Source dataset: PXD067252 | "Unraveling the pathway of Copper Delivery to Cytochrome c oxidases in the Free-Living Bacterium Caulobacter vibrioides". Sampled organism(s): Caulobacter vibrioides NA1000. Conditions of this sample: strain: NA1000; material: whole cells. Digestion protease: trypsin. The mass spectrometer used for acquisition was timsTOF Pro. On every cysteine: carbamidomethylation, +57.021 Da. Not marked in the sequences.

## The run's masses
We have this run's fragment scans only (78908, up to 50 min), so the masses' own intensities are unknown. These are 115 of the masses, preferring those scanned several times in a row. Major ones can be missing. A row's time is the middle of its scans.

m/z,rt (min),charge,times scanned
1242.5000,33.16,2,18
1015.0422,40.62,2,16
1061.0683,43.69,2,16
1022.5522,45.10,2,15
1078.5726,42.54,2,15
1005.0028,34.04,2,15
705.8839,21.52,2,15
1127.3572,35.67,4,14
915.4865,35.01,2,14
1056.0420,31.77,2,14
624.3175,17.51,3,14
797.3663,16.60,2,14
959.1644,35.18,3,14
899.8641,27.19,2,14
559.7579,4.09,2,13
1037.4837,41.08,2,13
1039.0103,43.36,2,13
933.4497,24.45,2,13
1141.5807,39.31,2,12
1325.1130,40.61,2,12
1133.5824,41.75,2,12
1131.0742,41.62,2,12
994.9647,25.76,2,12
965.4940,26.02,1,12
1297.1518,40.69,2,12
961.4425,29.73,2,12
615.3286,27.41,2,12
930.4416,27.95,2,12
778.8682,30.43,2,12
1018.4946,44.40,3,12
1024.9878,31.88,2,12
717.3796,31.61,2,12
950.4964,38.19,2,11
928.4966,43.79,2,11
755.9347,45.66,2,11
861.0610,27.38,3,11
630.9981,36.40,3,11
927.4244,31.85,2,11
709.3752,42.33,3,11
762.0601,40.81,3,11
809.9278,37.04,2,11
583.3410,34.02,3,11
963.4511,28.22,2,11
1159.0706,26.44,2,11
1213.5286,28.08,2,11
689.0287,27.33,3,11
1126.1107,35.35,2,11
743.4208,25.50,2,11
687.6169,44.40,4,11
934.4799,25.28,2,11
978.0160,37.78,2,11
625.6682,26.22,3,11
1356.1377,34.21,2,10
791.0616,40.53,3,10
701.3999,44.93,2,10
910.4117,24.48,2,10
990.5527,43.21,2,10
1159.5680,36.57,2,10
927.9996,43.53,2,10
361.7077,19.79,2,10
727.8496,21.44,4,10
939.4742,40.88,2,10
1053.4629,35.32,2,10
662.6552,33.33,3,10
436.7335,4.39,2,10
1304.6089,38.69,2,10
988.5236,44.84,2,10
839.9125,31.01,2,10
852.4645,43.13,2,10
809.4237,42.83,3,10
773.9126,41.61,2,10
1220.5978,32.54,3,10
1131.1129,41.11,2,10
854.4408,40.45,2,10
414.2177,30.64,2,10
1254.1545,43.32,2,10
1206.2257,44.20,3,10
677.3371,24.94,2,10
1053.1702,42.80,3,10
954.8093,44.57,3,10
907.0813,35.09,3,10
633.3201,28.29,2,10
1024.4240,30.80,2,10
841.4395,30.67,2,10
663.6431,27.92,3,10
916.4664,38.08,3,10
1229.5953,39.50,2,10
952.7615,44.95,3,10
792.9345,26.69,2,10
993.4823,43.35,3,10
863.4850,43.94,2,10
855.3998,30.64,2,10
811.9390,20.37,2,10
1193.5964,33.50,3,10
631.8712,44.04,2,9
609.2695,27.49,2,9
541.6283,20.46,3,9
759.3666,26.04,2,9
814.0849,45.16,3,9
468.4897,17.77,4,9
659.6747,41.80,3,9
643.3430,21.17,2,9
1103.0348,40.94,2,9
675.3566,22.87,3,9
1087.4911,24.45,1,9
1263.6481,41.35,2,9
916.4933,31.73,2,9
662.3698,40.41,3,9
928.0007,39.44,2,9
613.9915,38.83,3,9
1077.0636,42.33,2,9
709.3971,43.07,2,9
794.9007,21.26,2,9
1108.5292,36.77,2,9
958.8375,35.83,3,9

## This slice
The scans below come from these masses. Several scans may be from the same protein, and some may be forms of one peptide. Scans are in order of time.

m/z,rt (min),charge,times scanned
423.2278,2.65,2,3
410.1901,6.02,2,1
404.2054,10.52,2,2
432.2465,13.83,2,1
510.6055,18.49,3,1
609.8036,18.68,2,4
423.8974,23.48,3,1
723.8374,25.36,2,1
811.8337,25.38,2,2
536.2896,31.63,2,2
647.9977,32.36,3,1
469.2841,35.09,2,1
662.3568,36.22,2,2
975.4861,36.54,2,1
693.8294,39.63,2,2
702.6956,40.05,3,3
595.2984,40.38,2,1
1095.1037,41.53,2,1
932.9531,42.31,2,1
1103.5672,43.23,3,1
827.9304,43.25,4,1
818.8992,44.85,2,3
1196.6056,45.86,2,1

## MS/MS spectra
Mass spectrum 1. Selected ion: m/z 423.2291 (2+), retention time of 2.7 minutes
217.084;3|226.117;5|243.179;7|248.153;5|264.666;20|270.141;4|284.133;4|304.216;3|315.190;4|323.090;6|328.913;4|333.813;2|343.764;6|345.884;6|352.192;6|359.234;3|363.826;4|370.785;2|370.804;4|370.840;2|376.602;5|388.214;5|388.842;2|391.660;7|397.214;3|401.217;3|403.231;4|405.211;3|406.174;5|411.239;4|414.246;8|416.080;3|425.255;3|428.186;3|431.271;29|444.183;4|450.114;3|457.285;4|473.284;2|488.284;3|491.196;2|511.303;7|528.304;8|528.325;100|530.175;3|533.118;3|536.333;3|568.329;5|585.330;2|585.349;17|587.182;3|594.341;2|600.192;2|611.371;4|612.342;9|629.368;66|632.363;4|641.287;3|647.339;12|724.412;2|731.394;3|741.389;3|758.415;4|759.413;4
Best hit: SETPQKR 98%
From: tRNA-2-methylthio-N(6)-dimethylallyladenosine synthase (miaB, A0A0H3C5U7)
Fragment annotation: 431.271 is y3, 528.325 is y4, 264.666 is y4 2+, 629.368 is y5, 315.190 is y5 2+, 758.415 is y6, 217.084 is b2, 414.246 is y3-NH3, 511.303 is y4-NH3, 612.342 is y5-NH3, 741.389 is y6-NH3, 226.117 is internal PQ

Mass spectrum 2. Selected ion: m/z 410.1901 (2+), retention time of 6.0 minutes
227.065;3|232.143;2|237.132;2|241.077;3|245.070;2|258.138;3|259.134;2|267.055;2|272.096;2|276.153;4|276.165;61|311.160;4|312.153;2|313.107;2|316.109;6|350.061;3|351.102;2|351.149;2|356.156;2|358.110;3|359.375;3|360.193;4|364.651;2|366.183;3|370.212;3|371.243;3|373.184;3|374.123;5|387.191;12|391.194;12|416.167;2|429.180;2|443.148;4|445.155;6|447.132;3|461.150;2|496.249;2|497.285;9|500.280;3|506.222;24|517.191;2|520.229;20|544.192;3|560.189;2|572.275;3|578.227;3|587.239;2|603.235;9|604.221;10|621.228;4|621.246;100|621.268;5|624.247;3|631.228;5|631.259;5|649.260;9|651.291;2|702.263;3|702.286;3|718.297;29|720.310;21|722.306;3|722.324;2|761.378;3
Best hit: VAEDEEK 95%
From: RNA polymerase sigma factor RpoH (rpoH, B8H3C3)
Fragment annotation: 276.153 is y2, 520.229 is y4, 649.260 is y5, 720.310 is y6, 259.134 is y2-NH3, 387.191 is y3-H2O, 631.259 is y5-H2O, 702.286 is y6-H2O
Likely interfering peptide: TPDDDTR (2+), giving 276.165 is y2, 391.194 is y3, 506.222 is y4, 544.192 is b5, 621.246 is y5, 718.297 is y6

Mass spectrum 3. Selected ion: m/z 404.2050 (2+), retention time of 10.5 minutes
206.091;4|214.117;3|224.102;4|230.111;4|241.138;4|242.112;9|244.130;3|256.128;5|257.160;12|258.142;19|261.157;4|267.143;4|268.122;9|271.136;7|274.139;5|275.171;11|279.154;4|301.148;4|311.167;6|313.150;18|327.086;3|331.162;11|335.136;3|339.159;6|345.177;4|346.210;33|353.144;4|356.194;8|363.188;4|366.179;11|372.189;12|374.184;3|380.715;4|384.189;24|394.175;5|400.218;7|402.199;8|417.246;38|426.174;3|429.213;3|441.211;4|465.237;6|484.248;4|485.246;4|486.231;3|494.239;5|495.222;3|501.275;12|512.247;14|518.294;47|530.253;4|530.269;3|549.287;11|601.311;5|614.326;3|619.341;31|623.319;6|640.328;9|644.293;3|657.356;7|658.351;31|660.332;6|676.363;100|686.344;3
Best hit: MGTTAAQK 99%
From: RNA polymerase sigma factor RpoH (rpoH, B8H3C3)
Fragment annotation: 275.171 is y2, 346.210 is y3, 417.246 is y4, 518.294 is y5, 619.341 is y6, 676.363 is y7, 257.160 is y2-H2O, 258.142 is y2-NH3, 400.218 is y4-NH3, 658.351 is y7-H2O, 244.130 is internal TAA, 256.128 is internal TTA-H2O, 274.139 is internal TTA, 331.162 is internal GTTA, 345.177 is internal TTAA, 372.189 is internal TAAQ

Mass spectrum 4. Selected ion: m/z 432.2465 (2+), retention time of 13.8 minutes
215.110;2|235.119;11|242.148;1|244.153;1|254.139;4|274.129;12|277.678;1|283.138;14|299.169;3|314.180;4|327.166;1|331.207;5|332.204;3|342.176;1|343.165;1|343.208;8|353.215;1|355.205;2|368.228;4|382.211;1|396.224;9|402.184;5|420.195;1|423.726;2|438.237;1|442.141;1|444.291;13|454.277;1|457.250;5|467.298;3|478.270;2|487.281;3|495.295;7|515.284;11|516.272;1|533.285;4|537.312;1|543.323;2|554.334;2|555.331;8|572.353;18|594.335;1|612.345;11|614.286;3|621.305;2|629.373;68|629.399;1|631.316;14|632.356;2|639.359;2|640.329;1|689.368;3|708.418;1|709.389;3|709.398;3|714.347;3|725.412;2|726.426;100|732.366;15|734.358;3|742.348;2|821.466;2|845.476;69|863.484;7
Best hit: HPGQIVGR 99%
From: tRNA-2-methylthio-N(6)-dimethylallyladenosine synthase (miaB, A0A0H3C5U7)
Fragment annotation: 331.207 is y3, 444.291 is y4, 572.353 is y5, 629.373 is y6, 726.426 is y7, 235.119 is b2, 420.195 is b4, 533.285 is b5, 632.356 is b6, 689.368 is b7, 215.110 is y2-NH3, 314.180 is y3-NH3, 555.331 is y5-NH3, 612.345 is y6-NH3, 709.398 is y7-NH3, 355.205 is y7-NH3 2+, 274.129 is b3-H2O, 402.184 is b4-H2O, 423.726 is precursor-NH3 2+, 863.484 is precursor, 242.148 is internal QI, 283.138 is internal PGQ, 299.169 is internal GQI, 396.224 is internal PGQI, 495.295 is internal PGQIV

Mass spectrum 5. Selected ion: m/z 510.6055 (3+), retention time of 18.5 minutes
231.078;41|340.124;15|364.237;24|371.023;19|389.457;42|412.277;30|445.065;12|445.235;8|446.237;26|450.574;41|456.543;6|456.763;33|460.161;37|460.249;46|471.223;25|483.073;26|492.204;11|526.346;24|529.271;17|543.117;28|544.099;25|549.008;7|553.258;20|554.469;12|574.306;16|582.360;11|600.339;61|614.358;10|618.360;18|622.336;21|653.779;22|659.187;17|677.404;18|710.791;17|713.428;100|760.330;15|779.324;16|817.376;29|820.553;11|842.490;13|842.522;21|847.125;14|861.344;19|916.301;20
Best hit: VGRVSTLQDNPSTR 90%
From: Large ribosomal subunit protein uL30 (rpmD, B8H4F2)
Fragment annotation: 460.249 is y4, 817.376 is y7, 600.339 is b6, 713.428 is b7

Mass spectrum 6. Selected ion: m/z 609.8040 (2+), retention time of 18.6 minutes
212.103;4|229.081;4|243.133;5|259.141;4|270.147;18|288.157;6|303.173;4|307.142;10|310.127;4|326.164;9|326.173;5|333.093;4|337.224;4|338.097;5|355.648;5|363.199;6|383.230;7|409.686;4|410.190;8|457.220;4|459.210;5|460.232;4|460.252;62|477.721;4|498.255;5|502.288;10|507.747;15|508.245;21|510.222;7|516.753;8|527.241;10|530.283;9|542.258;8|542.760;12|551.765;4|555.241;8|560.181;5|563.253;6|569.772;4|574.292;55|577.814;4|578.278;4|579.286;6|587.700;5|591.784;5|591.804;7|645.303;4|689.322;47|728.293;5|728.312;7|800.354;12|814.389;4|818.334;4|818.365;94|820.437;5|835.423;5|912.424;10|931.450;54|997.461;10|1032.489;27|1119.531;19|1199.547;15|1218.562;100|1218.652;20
Best hit: VSTLQ(+0.98)DNPSTR 99%
From: Large ribosomal subunit protein uL30 (rpmD, B8H4F2)
Fragment annotation: 363.199 is y3, 460.252 is y4, 574.292 is y5, 689.322 is y6, 818.365 is y7, 409.686 is y7 2+, 931.450 is y8, 1032.489 is y9, 516.753 is y9 2+, 1119.531 is y10, 288.157 is b3, 530.283 is b5, 259.141 is y2-NH3, 800.354 is y7-H2O, 457.220 is y8-H2O 2+, 507.747 is y9-H2O 2+, 270.147 is b3-H2O, 383.230 is b4-H2O, 502.288 is a5, 212.103 is internal NP, 243.133 is internal LQ(+0.98), 459.210 is internal TLQ(+0.98)D

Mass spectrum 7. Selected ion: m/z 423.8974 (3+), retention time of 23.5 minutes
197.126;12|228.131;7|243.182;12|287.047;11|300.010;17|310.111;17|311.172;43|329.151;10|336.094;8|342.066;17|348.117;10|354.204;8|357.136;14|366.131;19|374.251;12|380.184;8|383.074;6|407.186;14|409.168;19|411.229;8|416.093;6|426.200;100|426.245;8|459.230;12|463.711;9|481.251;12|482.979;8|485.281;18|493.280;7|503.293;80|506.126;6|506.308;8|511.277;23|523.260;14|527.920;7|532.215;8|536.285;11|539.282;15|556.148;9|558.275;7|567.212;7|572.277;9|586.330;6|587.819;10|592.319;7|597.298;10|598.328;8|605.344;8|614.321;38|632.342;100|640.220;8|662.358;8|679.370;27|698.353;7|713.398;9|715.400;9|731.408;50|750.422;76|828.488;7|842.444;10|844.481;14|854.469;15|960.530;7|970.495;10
Best hit: PVNDIVEEAKR 99%
From: tRNA-2-methylthio-N(6)-dimethylallyladenosine synthase (miaB, A0A0H3C5U7)
Fragment annotation: 374.251 is y3, 503.293 is y4, 632.342 is y5, 731.408 is y6, 844.481 is y7, 197.126 is b2, 311.172 is b3, 426.200 is b4, 539.282 is b5, 485.281 is y4-H2O, 614.321 is y5-H2O, 713.398 is y6-H2O, 409.168 is b4-NH3

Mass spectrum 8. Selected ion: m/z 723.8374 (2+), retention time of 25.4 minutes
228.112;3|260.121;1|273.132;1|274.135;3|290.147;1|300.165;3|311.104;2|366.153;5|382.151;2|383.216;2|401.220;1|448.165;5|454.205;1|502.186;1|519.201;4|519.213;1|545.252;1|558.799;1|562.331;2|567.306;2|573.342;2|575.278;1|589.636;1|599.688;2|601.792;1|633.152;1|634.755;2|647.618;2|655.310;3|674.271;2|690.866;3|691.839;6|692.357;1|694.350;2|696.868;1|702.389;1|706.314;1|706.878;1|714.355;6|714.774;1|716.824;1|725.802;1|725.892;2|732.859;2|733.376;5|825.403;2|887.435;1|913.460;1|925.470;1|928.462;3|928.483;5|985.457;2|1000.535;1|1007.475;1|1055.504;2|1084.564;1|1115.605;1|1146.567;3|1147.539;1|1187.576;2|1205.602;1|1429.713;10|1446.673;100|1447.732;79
Best hit: HYM(+15.99)APEEALVDR 90%
From: Catalase-peroxidase (katG, O31066)
Fragment annotation: 290.147 is y2, 573.342 is y5, 702.389 is y6, 928.483 is y8, 1146.567 is y10, 655.310 is y11 2+, 448.165 is b3, 519.201 is b4, 273.132 is a2, 691.839 is precursor-CH4SO 2+, 1446.673 is precursor

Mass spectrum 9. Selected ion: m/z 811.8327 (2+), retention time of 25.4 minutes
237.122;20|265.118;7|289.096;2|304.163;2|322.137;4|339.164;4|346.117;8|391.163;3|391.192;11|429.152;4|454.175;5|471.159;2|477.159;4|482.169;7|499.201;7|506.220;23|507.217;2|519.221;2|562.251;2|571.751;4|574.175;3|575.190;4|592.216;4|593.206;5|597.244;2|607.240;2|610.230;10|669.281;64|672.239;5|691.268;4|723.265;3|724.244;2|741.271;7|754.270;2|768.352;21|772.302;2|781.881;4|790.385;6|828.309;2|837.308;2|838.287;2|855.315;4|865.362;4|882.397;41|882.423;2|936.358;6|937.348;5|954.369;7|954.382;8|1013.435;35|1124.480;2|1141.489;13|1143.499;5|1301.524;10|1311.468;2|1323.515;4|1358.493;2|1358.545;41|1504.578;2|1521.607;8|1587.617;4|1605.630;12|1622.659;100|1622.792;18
Best hit: TYGCQMNVYDSER 99%
From: tRNA-2-methylthio-N(6)-dimethylallyladenosine synthase (miaB, A0A0H3C5U7)
Fragment annotation: 304.163 is y2, 391.192 is y3, 506.220 is y4, 669.281 is y5, 768.352 is y6, 882.397 is y7, 1013.435 is y8, 507.217 is y8 2+, 1141.489 is y9, 1301.524 is y10, 1358.545 is y11, 1521.607 is y12, 265.118 is b2, 322.137 is b3, 482.169 is b4, 610.230 is b5, 741.271 is b6, 855.315 is b7, 954.382 is b8, 865.362 is y7-NH3, 1124.480 is y9-NH3, 562.251 is y9-H2O 2+, 1504.578 is y12-NH3, 592.216 is b5-H2O, 593.206 is b5-NH3, 723.265 is b6-H2O, 724.244 is b6-NH3, 837.308 is b7-H2O, 838.287 is b7-NH3, 936.358 is b8-H2O, 937.348 is b8-NH3, 237.122 is a2, 454.175 is a4, 1622.659 is precursor, 289.096 is internal CQ, 346.117 is internal GCQ, 477.159 is internal GCQM

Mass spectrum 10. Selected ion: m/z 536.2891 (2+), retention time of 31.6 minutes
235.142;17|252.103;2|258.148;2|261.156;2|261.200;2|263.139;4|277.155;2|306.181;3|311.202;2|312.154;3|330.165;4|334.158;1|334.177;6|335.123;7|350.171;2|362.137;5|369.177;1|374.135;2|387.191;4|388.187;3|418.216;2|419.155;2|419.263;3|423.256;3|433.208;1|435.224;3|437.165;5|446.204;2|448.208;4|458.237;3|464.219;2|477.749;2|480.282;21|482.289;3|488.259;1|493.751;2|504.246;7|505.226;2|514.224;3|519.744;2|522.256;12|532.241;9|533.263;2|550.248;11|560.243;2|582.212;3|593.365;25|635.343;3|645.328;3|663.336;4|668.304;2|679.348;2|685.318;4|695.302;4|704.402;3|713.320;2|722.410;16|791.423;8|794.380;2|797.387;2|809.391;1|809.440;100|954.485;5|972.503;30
Best hit: VYSELGYIK 99%
From: tRNA-2-methylthio-N(6)-dimethylallyladenosine synthase (miaB, A0A0H3C5U7)
Fragment annotation: 423.256 is y3, 480.282 is y4, 593.365 is y5, 722.410 is y6, 809.440 is y7, 972.503 is y8, 263.139 is b2, 350.171 is b3, 704.402 is y6-H2O, 791.423 is y7-H2O, 954.485 is y8-H2O, 477.749 is y8-H2O 2+, 235.142 is a2, 277.155 is internal YI, 312.154 is internal SEL-H2O, 330.165 is internal SEL, 334.177 is internal LGY

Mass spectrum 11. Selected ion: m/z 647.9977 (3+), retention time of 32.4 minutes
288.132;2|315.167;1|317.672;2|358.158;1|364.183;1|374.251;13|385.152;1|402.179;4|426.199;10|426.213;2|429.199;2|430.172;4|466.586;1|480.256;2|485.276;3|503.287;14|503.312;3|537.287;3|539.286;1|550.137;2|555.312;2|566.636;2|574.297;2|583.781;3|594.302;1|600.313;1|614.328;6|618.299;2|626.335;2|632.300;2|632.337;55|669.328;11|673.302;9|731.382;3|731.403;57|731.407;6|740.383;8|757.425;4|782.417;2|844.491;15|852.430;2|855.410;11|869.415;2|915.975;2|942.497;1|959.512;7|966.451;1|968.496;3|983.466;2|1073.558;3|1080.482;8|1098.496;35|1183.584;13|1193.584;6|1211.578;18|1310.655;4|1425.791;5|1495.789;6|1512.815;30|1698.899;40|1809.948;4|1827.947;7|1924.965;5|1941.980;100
Compared with scan 7, the neutral mass is about 672.30 Da heavier. Shared peaks include scan 7's y3, y4, y5, y6 and y7. Moved by the same mass: scan 7's b2 to 869.415 (b8 here), b3 to 983.466 (b9 here), b4 to 1098.496 (b10 here), b5 to 1211.578 (b11 here).
Best hit: GGEWSRPVNDIVEEAKR 99%
From: tRNA-2-methylthio-N(6)-dimethylallyladenosine synthase (miaB, A0A0H3C5U7)
Fragment annotation: 374.251 is y3, 503.287 is y4, 632.337 is y5, 731.403 is y6, 844.491 is y7, 959.512 is y8, 480.256 is y8 2+, 1073.558 is y9, 537.287 is y9 2+, 1425.791 is y12, 1512.815 is y13, 1698.899 is y14, 1827.947 is y15, 430.172 is b4, 673.302 is b6, 869.415 is b8, 983.466 is b9, 1098.496 is b10, 1211.578 is b11, 1310.655 is b12, 485.276 is y4-H2O, 614.328 is y5-H2O, 942.497 is y8-NH3, 626.335 is y11-H2O 2+, 1495.789 is y13-NH3, 1809.948 is y15-H2O, 426.213 is b8-H2O 2+, 966.451 is b9-NH3, 1080.482 is b10-H2O, 1193.584 is b11-H2O, 402.179 is a4, 1183.584 is a11, 1941.980 is precursor, 426.199 is internal PVND, 429.199 is internal VEEA, 539.286 is internal PVNDI

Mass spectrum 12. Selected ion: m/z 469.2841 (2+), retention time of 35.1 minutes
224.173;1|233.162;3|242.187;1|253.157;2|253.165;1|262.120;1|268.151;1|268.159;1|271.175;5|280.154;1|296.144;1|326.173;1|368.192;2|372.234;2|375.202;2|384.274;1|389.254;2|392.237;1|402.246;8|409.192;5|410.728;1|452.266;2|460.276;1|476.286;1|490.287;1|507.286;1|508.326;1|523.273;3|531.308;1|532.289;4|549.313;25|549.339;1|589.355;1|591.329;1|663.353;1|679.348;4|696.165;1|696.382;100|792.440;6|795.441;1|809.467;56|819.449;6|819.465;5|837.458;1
Best hit: KLFFNLR 99%
From: RNA polymerase sigma factor RpoH (rpoH, B8H3C3)
Fragment annotation: 402.246 is y3, 549.313 is y4, 696.382 is y5, 809.467 is y6, 242.187 is b2, 389.254 is b3, 271.175 is y2-NH3, 532.289 is y4-NH3, 792.440 is y6-NH3, 224.173 is b2-H2O, 460.276 is precursor-H2O 2+, 262.120 is internal FN, 375.202 is internal FNL

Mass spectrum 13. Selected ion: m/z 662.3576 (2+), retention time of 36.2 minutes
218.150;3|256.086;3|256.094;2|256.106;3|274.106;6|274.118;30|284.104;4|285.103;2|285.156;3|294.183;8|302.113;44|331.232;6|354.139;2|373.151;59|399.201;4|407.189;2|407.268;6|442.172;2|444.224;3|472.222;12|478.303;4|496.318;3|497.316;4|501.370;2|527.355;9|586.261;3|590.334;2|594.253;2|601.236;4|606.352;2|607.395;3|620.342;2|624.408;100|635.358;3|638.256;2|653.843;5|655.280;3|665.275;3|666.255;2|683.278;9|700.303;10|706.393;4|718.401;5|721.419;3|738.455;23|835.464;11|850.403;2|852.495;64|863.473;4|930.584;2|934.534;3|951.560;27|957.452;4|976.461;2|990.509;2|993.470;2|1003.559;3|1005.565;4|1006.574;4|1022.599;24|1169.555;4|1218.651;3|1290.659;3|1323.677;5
Best hit: DWAVNNPPVLAK 99%
From: Catalase-peroxidase (katG, O31066)
Fragment annotation: 218.150 is y2, 331.232 is y3, 527.355 is y5, 624.408 is y6, 738.455 is y7, 852.495 is y8, 951.560 is y9, 1022.599 is y10, 302.113 is b2, 373.151 is b3, 472.222 is b4, 586.261 is b5, 700.303 is b6, 993.470 is b9, 721.419 is y7-NH3, 835.464 is y8-NH3, 934.534 is y9-NH3, 1005.565 is y10-NH3, 284.104 is b2-H2O, 683.278 is b6-NH3, 976.461 is b9-NH3, 274.118 is a2, 444.224 is a4, 653.843 is precursor-NH3 2+, 285.156 is internal AVN, 294.183 is internal PPV, 399.201 is internal AVNN, 407.268 is internal PPVL, 478.303 is internal PPVLA, 1006.574 is y10-NH3 iso1

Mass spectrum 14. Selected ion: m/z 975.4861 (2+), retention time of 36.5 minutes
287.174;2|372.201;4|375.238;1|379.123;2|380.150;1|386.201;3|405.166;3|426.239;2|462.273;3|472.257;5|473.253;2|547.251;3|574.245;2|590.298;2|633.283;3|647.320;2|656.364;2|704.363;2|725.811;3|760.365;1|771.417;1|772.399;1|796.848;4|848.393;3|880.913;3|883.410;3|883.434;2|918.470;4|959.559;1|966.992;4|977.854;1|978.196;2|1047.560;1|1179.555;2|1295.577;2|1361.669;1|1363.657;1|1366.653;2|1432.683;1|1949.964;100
Best hit: LAADFAADEKFDALPAER 90%
From: tRNA-2-methylthio-N(6)-dimethylallyladenosine synthase (miaB, A0A0H3C5U7)
Fragment annotation: 472.257 is y4, 656.364 is y6, 918.470 is y8, 1361.669 is y12, 1432.683 is y13, 883.434 is y16 2+, 1179.555 is b11, 590.298 is b11 2+, 1949.964 is precursor

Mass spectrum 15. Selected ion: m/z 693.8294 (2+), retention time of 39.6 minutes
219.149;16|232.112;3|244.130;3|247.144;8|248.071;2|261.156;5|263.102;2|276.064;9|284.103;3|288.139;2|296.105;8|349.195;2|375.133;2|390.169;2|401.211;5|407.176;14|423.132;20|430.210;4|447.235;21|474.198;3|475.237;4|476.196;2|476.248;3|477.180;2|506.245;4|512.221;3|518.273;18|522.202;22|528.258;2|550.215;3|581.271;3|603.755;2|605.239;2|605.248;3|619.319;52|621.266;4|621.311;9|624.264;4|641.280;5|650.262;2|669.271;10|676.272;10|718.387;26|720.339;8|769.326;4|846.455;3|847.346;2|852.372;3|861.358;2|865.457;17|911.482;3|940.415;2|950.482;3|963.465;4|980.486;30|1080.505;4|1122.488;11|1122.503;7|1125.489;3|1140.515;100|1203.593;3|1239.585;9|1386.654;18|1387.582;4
Best hit: FVCDFVTAWNK 99%
From: Catalase-peroxidase (katG, O31066)
Fragment annotation: 261.156 is y2, 447.235 is y3, 518.273 is y4, 619.319 is y5, 718.387 is y6, 865.457 is y7, 980.486 is y8, 1140.515 is y9, 1239.585 is y10, 247.144 is b2, 407.176 is b3, 522.202 is b4, 669.271 is b5, 940.415 is b8, 244.130 is y2-NH3, 430.210 is y3-NH3, 963.465 is y8-NH3, 1122.503 is y9-H2O, 219.149 is a2, 641.280 is a5, 1386.654 is precursor, 248.071 is internal CD-CO, 263.102 is internal DF, 276.064 is internal CD, 375.133 is internal VCD, 423.132 is internal CDF

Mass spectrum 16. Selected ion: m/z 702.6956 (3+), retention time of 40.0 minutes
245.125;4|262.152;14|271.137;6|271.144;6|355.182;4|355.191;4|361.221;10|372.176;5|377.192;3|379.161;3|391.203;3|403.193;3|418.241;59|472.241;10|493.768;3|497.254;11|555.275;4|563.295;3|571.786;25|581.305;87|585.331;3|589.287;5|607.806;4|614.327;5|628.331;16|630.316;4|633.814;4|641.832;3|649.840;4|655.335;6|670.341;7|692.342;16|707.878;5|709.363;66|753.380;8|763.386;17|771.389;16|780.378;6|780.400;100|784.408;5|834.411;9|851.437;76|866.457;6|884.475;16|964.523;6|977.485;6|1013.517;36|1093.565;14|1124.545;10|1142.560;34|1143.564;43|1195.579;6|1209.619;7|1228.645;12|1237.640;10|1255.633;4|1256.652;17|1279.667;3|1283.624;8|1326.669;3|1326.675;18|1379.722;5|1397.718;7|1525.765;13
Best hit: LKDDPTTLEELAAQYGVSR 99%
From: RNA polymerase sigma factor RpoH (rpoH, B8H3C3)
Fragment annotation: 262.152 is y2, 361.221 is y3, 418.241 is y4, 581.305 is y5, 709.363 is y6, 355.182 is y6 2+, 780.400 is y7, 851.437 is y8, 964.523 is y9, 1093.565 is y10, 472.241 is b4, 670.341 is b6, 771.389 is b7, 884.475 is b8, 1013.517 is b9, 1142.560 is b10, 571.786 is b10 2+, 1255.633 is b11, 628.331 is b11 2+, 1326.675 is b12, 1397.718 is b13, 1525.765 is b14, 763.386 is b14 2+, 245.125 is y2-NH3, 563.295 is y5-H2O, 692.342 is y6-NH3, 834.411 is y8-NH3, 753.380 is b7-H2O, 377.192 is b7-H2O 2+, 866.457 is b8-H2O, 1124.545 is b10-H2O, 1237.640 is b11-H2O, 655.335 is b12-NH3 2+, 372.176 is internal LEE, 1143.564 is b10 iso1

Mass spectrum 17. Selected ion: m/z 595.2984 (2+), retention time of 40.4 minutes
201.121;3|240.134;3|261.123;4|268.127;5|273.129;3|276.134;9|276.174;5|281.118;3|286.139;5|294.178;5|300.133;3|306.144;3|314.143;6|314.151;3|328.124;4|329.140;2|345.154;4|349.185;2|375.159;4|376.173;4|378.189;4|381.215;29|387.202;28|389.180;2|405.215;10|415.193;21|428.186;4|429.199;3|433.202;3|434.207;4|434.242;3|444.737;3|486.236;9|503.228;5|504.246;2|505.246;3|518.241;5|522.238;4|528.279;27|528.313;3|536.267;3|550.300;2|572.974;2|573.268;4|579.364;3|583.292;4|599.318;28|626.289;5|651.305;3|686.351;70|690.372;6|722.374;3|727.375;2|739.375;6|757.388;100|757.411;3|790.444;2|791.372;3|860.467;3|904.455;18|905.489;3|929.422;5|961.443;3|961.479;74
Best hit: EVGFASAFSFK 99%
From: tRNA-2-methylthio-N(6)-dimethylallyladenosine synthase (miaB, A0A0H3C5U7)
Fragment annotation: 294.178 is y2, 381.215 is y3, 528.279 is y4, 599.318 is y5, 686.351 is y6, 757.388 is y7, 904.455 is y8, 961.479 is y9, 286.139 is b3, 433.202 is b4, 504.246 is b5, 739.375 is y7-H2O, 268.127 is b3-H2O, 415.193 is b4-H2O, 486.236 is b5-H2O, 573.268 is b6-H2O, 791.372 is b8-H2O, 201.121 is a2, 405.215 is a4, 276.134 is internal GFA, 306.144 is internal FAS

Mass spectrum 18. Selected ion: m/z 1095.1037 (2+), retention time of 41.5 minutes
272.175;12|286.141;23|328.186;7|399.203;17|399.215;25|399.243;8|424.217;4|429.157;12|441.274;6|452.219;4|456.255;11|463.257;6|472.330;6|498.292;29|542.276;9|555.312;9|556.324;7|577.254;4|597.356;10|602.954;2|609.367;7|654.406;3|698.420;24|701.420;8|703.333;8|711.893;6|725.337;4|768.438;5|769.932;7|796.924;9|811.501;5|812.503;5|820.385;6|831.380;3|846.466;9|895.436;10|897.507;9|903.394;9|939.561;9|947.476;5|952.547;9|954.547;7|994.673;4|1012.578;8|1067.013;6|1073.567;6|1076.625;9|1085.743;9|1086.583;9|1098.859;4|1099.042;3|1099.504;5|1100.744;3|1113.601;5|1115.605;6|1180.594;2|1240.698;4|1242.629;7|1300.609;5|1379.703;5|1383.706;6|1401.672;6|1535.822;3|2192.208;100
Best hit: AVDLVVGPQAYHQLPELIAR 90%
From: tRNA-2-methylthio-N(6)-dimethylallyladenosine synthase (miaB, A0A0H3C5U7)
Fragment annotation: 472.330 is y4, 698.420 is y6, 811.501 is y7, 939.561 is y8, 1076.625 is y9, 1535.822 is y13, 796.924 is y14 2+, 846.466 is y15 2+, 952.547 is y17 2+, 286.141 is b3, 498.292 is b5, 597.356 is b6, 1113.601 is b11, 1086.583 is precursor-NH3 2+, 328.186 is internal VDL, 542.276 is internal YHQL, 725.337 is internal PQAYHQ, 812.503 is y7 iso1

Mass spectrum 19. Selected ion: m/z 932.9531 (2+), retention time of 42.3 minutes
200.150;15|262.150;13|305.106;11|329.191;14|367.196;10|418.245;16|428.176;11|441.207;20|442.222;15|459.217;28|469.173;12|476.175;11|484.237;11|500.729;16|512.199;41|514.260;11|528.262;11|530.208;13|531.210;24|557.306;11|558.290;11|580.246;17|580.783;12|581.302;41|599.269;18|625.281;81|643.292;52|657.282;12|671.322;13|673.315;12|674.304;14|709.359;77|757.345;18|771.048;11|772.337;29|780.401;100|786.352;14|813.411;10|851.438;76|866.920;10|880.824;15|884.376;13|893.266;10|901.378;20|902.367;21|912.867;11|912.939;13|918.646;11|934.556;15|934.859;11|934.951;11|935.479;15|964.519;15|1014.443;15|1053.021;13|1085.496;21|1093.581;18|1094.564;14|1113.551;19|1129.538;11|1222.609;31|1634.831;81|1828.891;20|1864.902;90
Compared with scan 16, the neutral mass is about 241.17 Da lighter. Shared peaks include scan 16's y2, y4, y5, y6, y7, y8, y9 and y10. Moved by the same mass: scan 16's b7 to 530.208 (b5 here), b8 to 643.292 (b6 here), b9 to 772.337 (b7 here), b10 to 901.378 (b8 here), b11 to 1014.443 (b9 here).
Best hit: DDPTTLEELAAQYGVSR 99%
From: RNA polymerase sigma factor RpoH (rpoH, B8H3C3)
Fragment annotation: 262.150 is y2, 418.245 is y4, 581.302 is y5, 709.359 is y6, 780.401 is y7, 851.438 is y8, 964.519 is y9, 1093.581 is y10, 1222.609 is y11, 1634.831 is y15, 530.208 is b5, 643.292 is b6, 772.337 is b7, 901.378 is b8, 1014.443 is b9, 1085.496 is b10, 866.920 is y16-NH3 2+, 512.199 is b5-H2O, 625.281 is b6-H2O, 671.322 is internal PTTLEE

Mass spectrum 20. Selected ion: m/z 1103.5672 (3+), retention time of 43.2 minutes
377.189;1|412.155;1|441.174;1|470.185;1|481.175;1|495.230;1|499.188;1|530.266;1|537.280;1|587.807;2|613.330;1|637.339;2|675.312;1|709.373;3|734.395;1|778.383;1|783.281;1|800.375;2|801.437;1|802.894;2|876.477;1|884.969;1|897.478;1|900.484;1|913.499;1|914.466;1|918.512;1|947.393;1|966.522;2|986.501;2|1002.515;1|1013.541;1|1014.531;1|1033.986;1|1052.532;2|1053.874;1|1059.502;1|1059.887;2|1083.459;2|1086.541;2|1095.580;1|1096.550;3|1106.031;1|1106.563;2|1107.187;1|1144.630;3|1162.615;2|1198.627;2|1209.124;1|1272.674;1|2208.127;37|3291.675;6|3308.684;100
Best hit: MADVLRPLGYGVVDEPEGADLVVLNTCHIR 60%
From: tRNA-2-methylthio-N(6)-dimethylallyladenosine synthase (miaB, A0A0H3C5U7), if the peptide is right
Fragment annotation: 800.375 is y6, 734.395 is y13 2+, 1059.887 is y29 3+, 530.266 is b5, 1272.674 is b12, 1198.627 is b23 2+, 1033.986 is b20-H2O 2+, 3308.684 is precursor

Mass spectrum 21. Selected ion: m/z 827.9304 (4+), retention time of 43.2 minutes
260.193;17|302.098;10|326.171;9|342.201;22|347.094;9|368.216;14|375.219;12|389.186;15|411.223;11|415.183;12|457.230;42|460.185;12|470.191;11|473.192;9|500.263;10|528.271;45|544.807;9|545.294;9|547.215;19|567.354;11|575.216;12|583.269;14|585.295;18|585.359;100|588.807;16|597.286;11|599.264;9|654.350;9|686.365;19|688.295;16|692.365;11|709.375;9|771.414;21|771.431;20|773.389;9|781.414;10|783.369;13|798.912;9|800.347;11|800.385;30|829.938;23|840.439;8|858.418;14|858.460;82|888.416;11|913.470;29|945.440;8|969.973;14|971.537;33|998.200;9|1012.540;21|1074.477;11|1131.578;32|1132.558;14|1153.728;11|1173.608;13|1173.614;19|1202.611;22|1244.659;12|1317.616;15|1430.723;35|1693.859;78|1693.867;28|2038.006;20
Best hit: MADVLRPLGYGVVDEPEGADLVVLNTCHIR 90%
From: tRNA-2-methylthio-N(6)-dimethylallyladenosine synthase (miaB, A0A0H3C5U7)
Fragment annotation: 585.295 is y4, 800.385 is y6, 913.470 is y7, 1012.540 is y8, 798.912 is y14 2+, 1693.867 is y15, 686.365 is b6, 1173.608 is b11

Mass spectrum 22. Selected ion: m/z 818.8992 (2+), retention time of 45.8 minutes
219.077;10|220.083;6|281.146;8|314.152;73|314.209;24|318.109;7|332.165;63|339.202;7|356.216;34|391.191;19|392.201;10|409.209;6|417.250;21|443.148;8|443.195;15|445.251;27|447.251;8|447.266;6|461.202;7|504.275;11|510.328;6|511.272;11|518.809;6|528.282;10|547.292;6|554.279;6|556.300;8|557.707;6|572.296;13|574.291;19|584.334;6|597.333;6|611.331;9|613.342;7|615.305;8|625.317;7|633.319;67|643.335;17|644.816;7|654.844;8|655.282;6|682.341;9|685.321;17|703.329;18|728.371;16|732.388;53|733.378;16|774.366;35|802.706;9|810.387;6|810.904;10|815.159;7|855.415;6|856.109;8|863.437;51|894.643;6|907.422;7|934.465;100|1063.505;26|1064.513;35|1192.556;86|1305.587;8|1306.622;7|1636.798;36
Best hit: MSLLEEAMVELTDR 99%
From: RNA polymerase sigma factor RpoH (rpoH, B8H3C3)
Fragment annotation: 391.191 is y3, 504.275 is y4, 633.319 is y5, 732.388 is y6, 863.437 is y7, 934.465 is y8, 1063.505 is y9, 1192.556 is y10, 219.077 is b2, 332.165 is b3, 445.251 is b4, 574.291 is b5, 703.329 is b6, 774.366 is b7, 615.305 is y5-H2O, 644.816 is y11-NH3 2+, 314.152 is b3-H2O, 685.321 is b6-H2O, 417.250 is a4, 810.387 is precursor-NH3 2+, 1636.798 is precursor, 314.209 is internal SLL, 356.216 is internal LLE

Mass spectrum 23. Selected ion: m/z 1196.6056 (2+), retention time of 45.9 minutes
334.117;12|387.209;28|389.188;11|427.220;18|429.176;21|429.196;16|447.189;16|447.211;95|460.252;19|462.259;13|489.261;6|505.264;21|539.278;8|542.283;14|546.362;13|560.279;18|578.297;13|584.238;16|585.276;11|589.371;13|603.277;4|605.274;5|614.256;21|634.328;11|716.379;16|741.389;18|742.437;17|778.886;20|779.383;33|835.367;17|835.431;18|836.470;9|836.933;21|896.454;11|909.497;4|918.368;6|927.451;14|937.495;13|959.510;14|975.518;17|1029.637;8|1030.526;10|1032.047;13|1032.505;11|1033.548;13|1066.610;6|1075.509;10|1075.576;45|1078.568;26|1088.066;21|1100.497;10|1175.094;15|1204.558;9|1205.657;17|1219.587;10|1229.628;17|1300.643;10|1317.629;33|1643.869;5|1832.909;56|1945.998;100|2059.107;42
Best hit: GVMVTDPSGVSSSLPAALYILDAE 90%
From: Uncharacterized protein (CCNA_00594, A0A0H3C660)
Fragment annotation: 447.211 is y4, 1075.576 is y10, 387.209 is b4, 603.277 is b6, 1204.558 is b13, 1317.629 is b14, 1832.909 is b19, 1945.998 is b20, 2059.107 is b21, 429.196 is y4-H2O, 542.283 is y5-H2O, 585.276 is b6-H2O

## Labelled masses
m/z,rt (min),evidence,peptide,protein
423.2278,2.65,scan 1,SETPQKR,miaB
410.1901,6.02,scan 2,VAEDEEK,rpoH
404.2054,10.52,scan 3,MGTTAAQK,rpoH
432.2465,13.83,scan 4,HPGQIVGR,miaB
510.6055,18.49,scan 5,VGRVSTLQDNPSTR,rpmD
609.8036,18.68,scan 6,VSTLQ(+0.98)DNPSTR,rpmD
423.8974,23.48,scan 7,PVNDIVEEAKR,miaB
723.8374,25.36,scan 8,HYM(+15.99)APEEALVDR,katG
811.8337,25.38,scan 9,TYGCQMNVYDSER,miaB
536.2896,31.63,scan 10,VYSELGYIK,miaB
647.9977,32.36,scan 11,GGEWSRPVNDIVEEAKR,miaB
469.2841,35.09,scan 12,KLFFNLR,rpoH
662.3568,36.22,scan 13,DWAVNNPPVLAK,katG
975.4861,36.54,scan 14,LAADFAADEKFDALPAER,miaB
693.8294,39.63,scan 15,FVCDFVTAWNK,katG
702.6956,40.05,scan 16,LKDDPTTLEELAAQYGVSR,rpoH
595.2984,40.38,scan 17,EVGFASAFSFK,miaB
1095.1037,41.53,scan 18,AVDLVVGPQAYHQLPELIAR,miaB
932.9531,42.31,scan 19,DDPTTLEELAAQYGVSR,rpoH
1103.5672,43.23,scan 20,MADVLRPLGYGVVDEPEGADLVVLNTCHIR (uncertain),"miaB, if the peptide is right"
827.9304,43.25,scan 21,MADVLRPLGYGVVDEPEGADLVVLNTCHIR,miaB
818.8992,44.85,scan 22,MSLLEEAMVELTDR,rpoH
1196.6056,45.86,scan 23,GVMVTDPSGVSSSLPAALYILDAE,Uncharacterized protein (A0A0H3C660)

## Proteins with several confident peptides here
- Scans 1, 4, 7, 9, 10, 11, 14, 17, 18 and 21: 10 peptides of tRNA-2-methylthio-N(6)-dimethylallyladenosine synthase (miaB, A0A0H3C5U7). These scans cover residues 2-8, 13-55, 62-70, 105-124, 133-150, 179-195, 330-340 and 398-405 of its 448 residues. Scan 20 may belong here too.
- Scans 2, 3, 12, 16, 19 and 22: 6 peptides of RNA polymerase sigma factor RpoH (rpoH, B8H3C3). These scans cover residues 125-139, 214-220, 224-237 and 247-265 of its 295 residues.
- Scans 5 and 6: 2 peptides of Large ribosomal subunit protein uL30 (rpmD, B8H4F2). These scans cover residues 34-47 of its 61 residues.
- Scans 8, 13 and 15: 3 peptides of Catalase-peroxidase (katG, O31066). These scans cover residues 491-502, 589-600 and 706-716 of its 727 residues.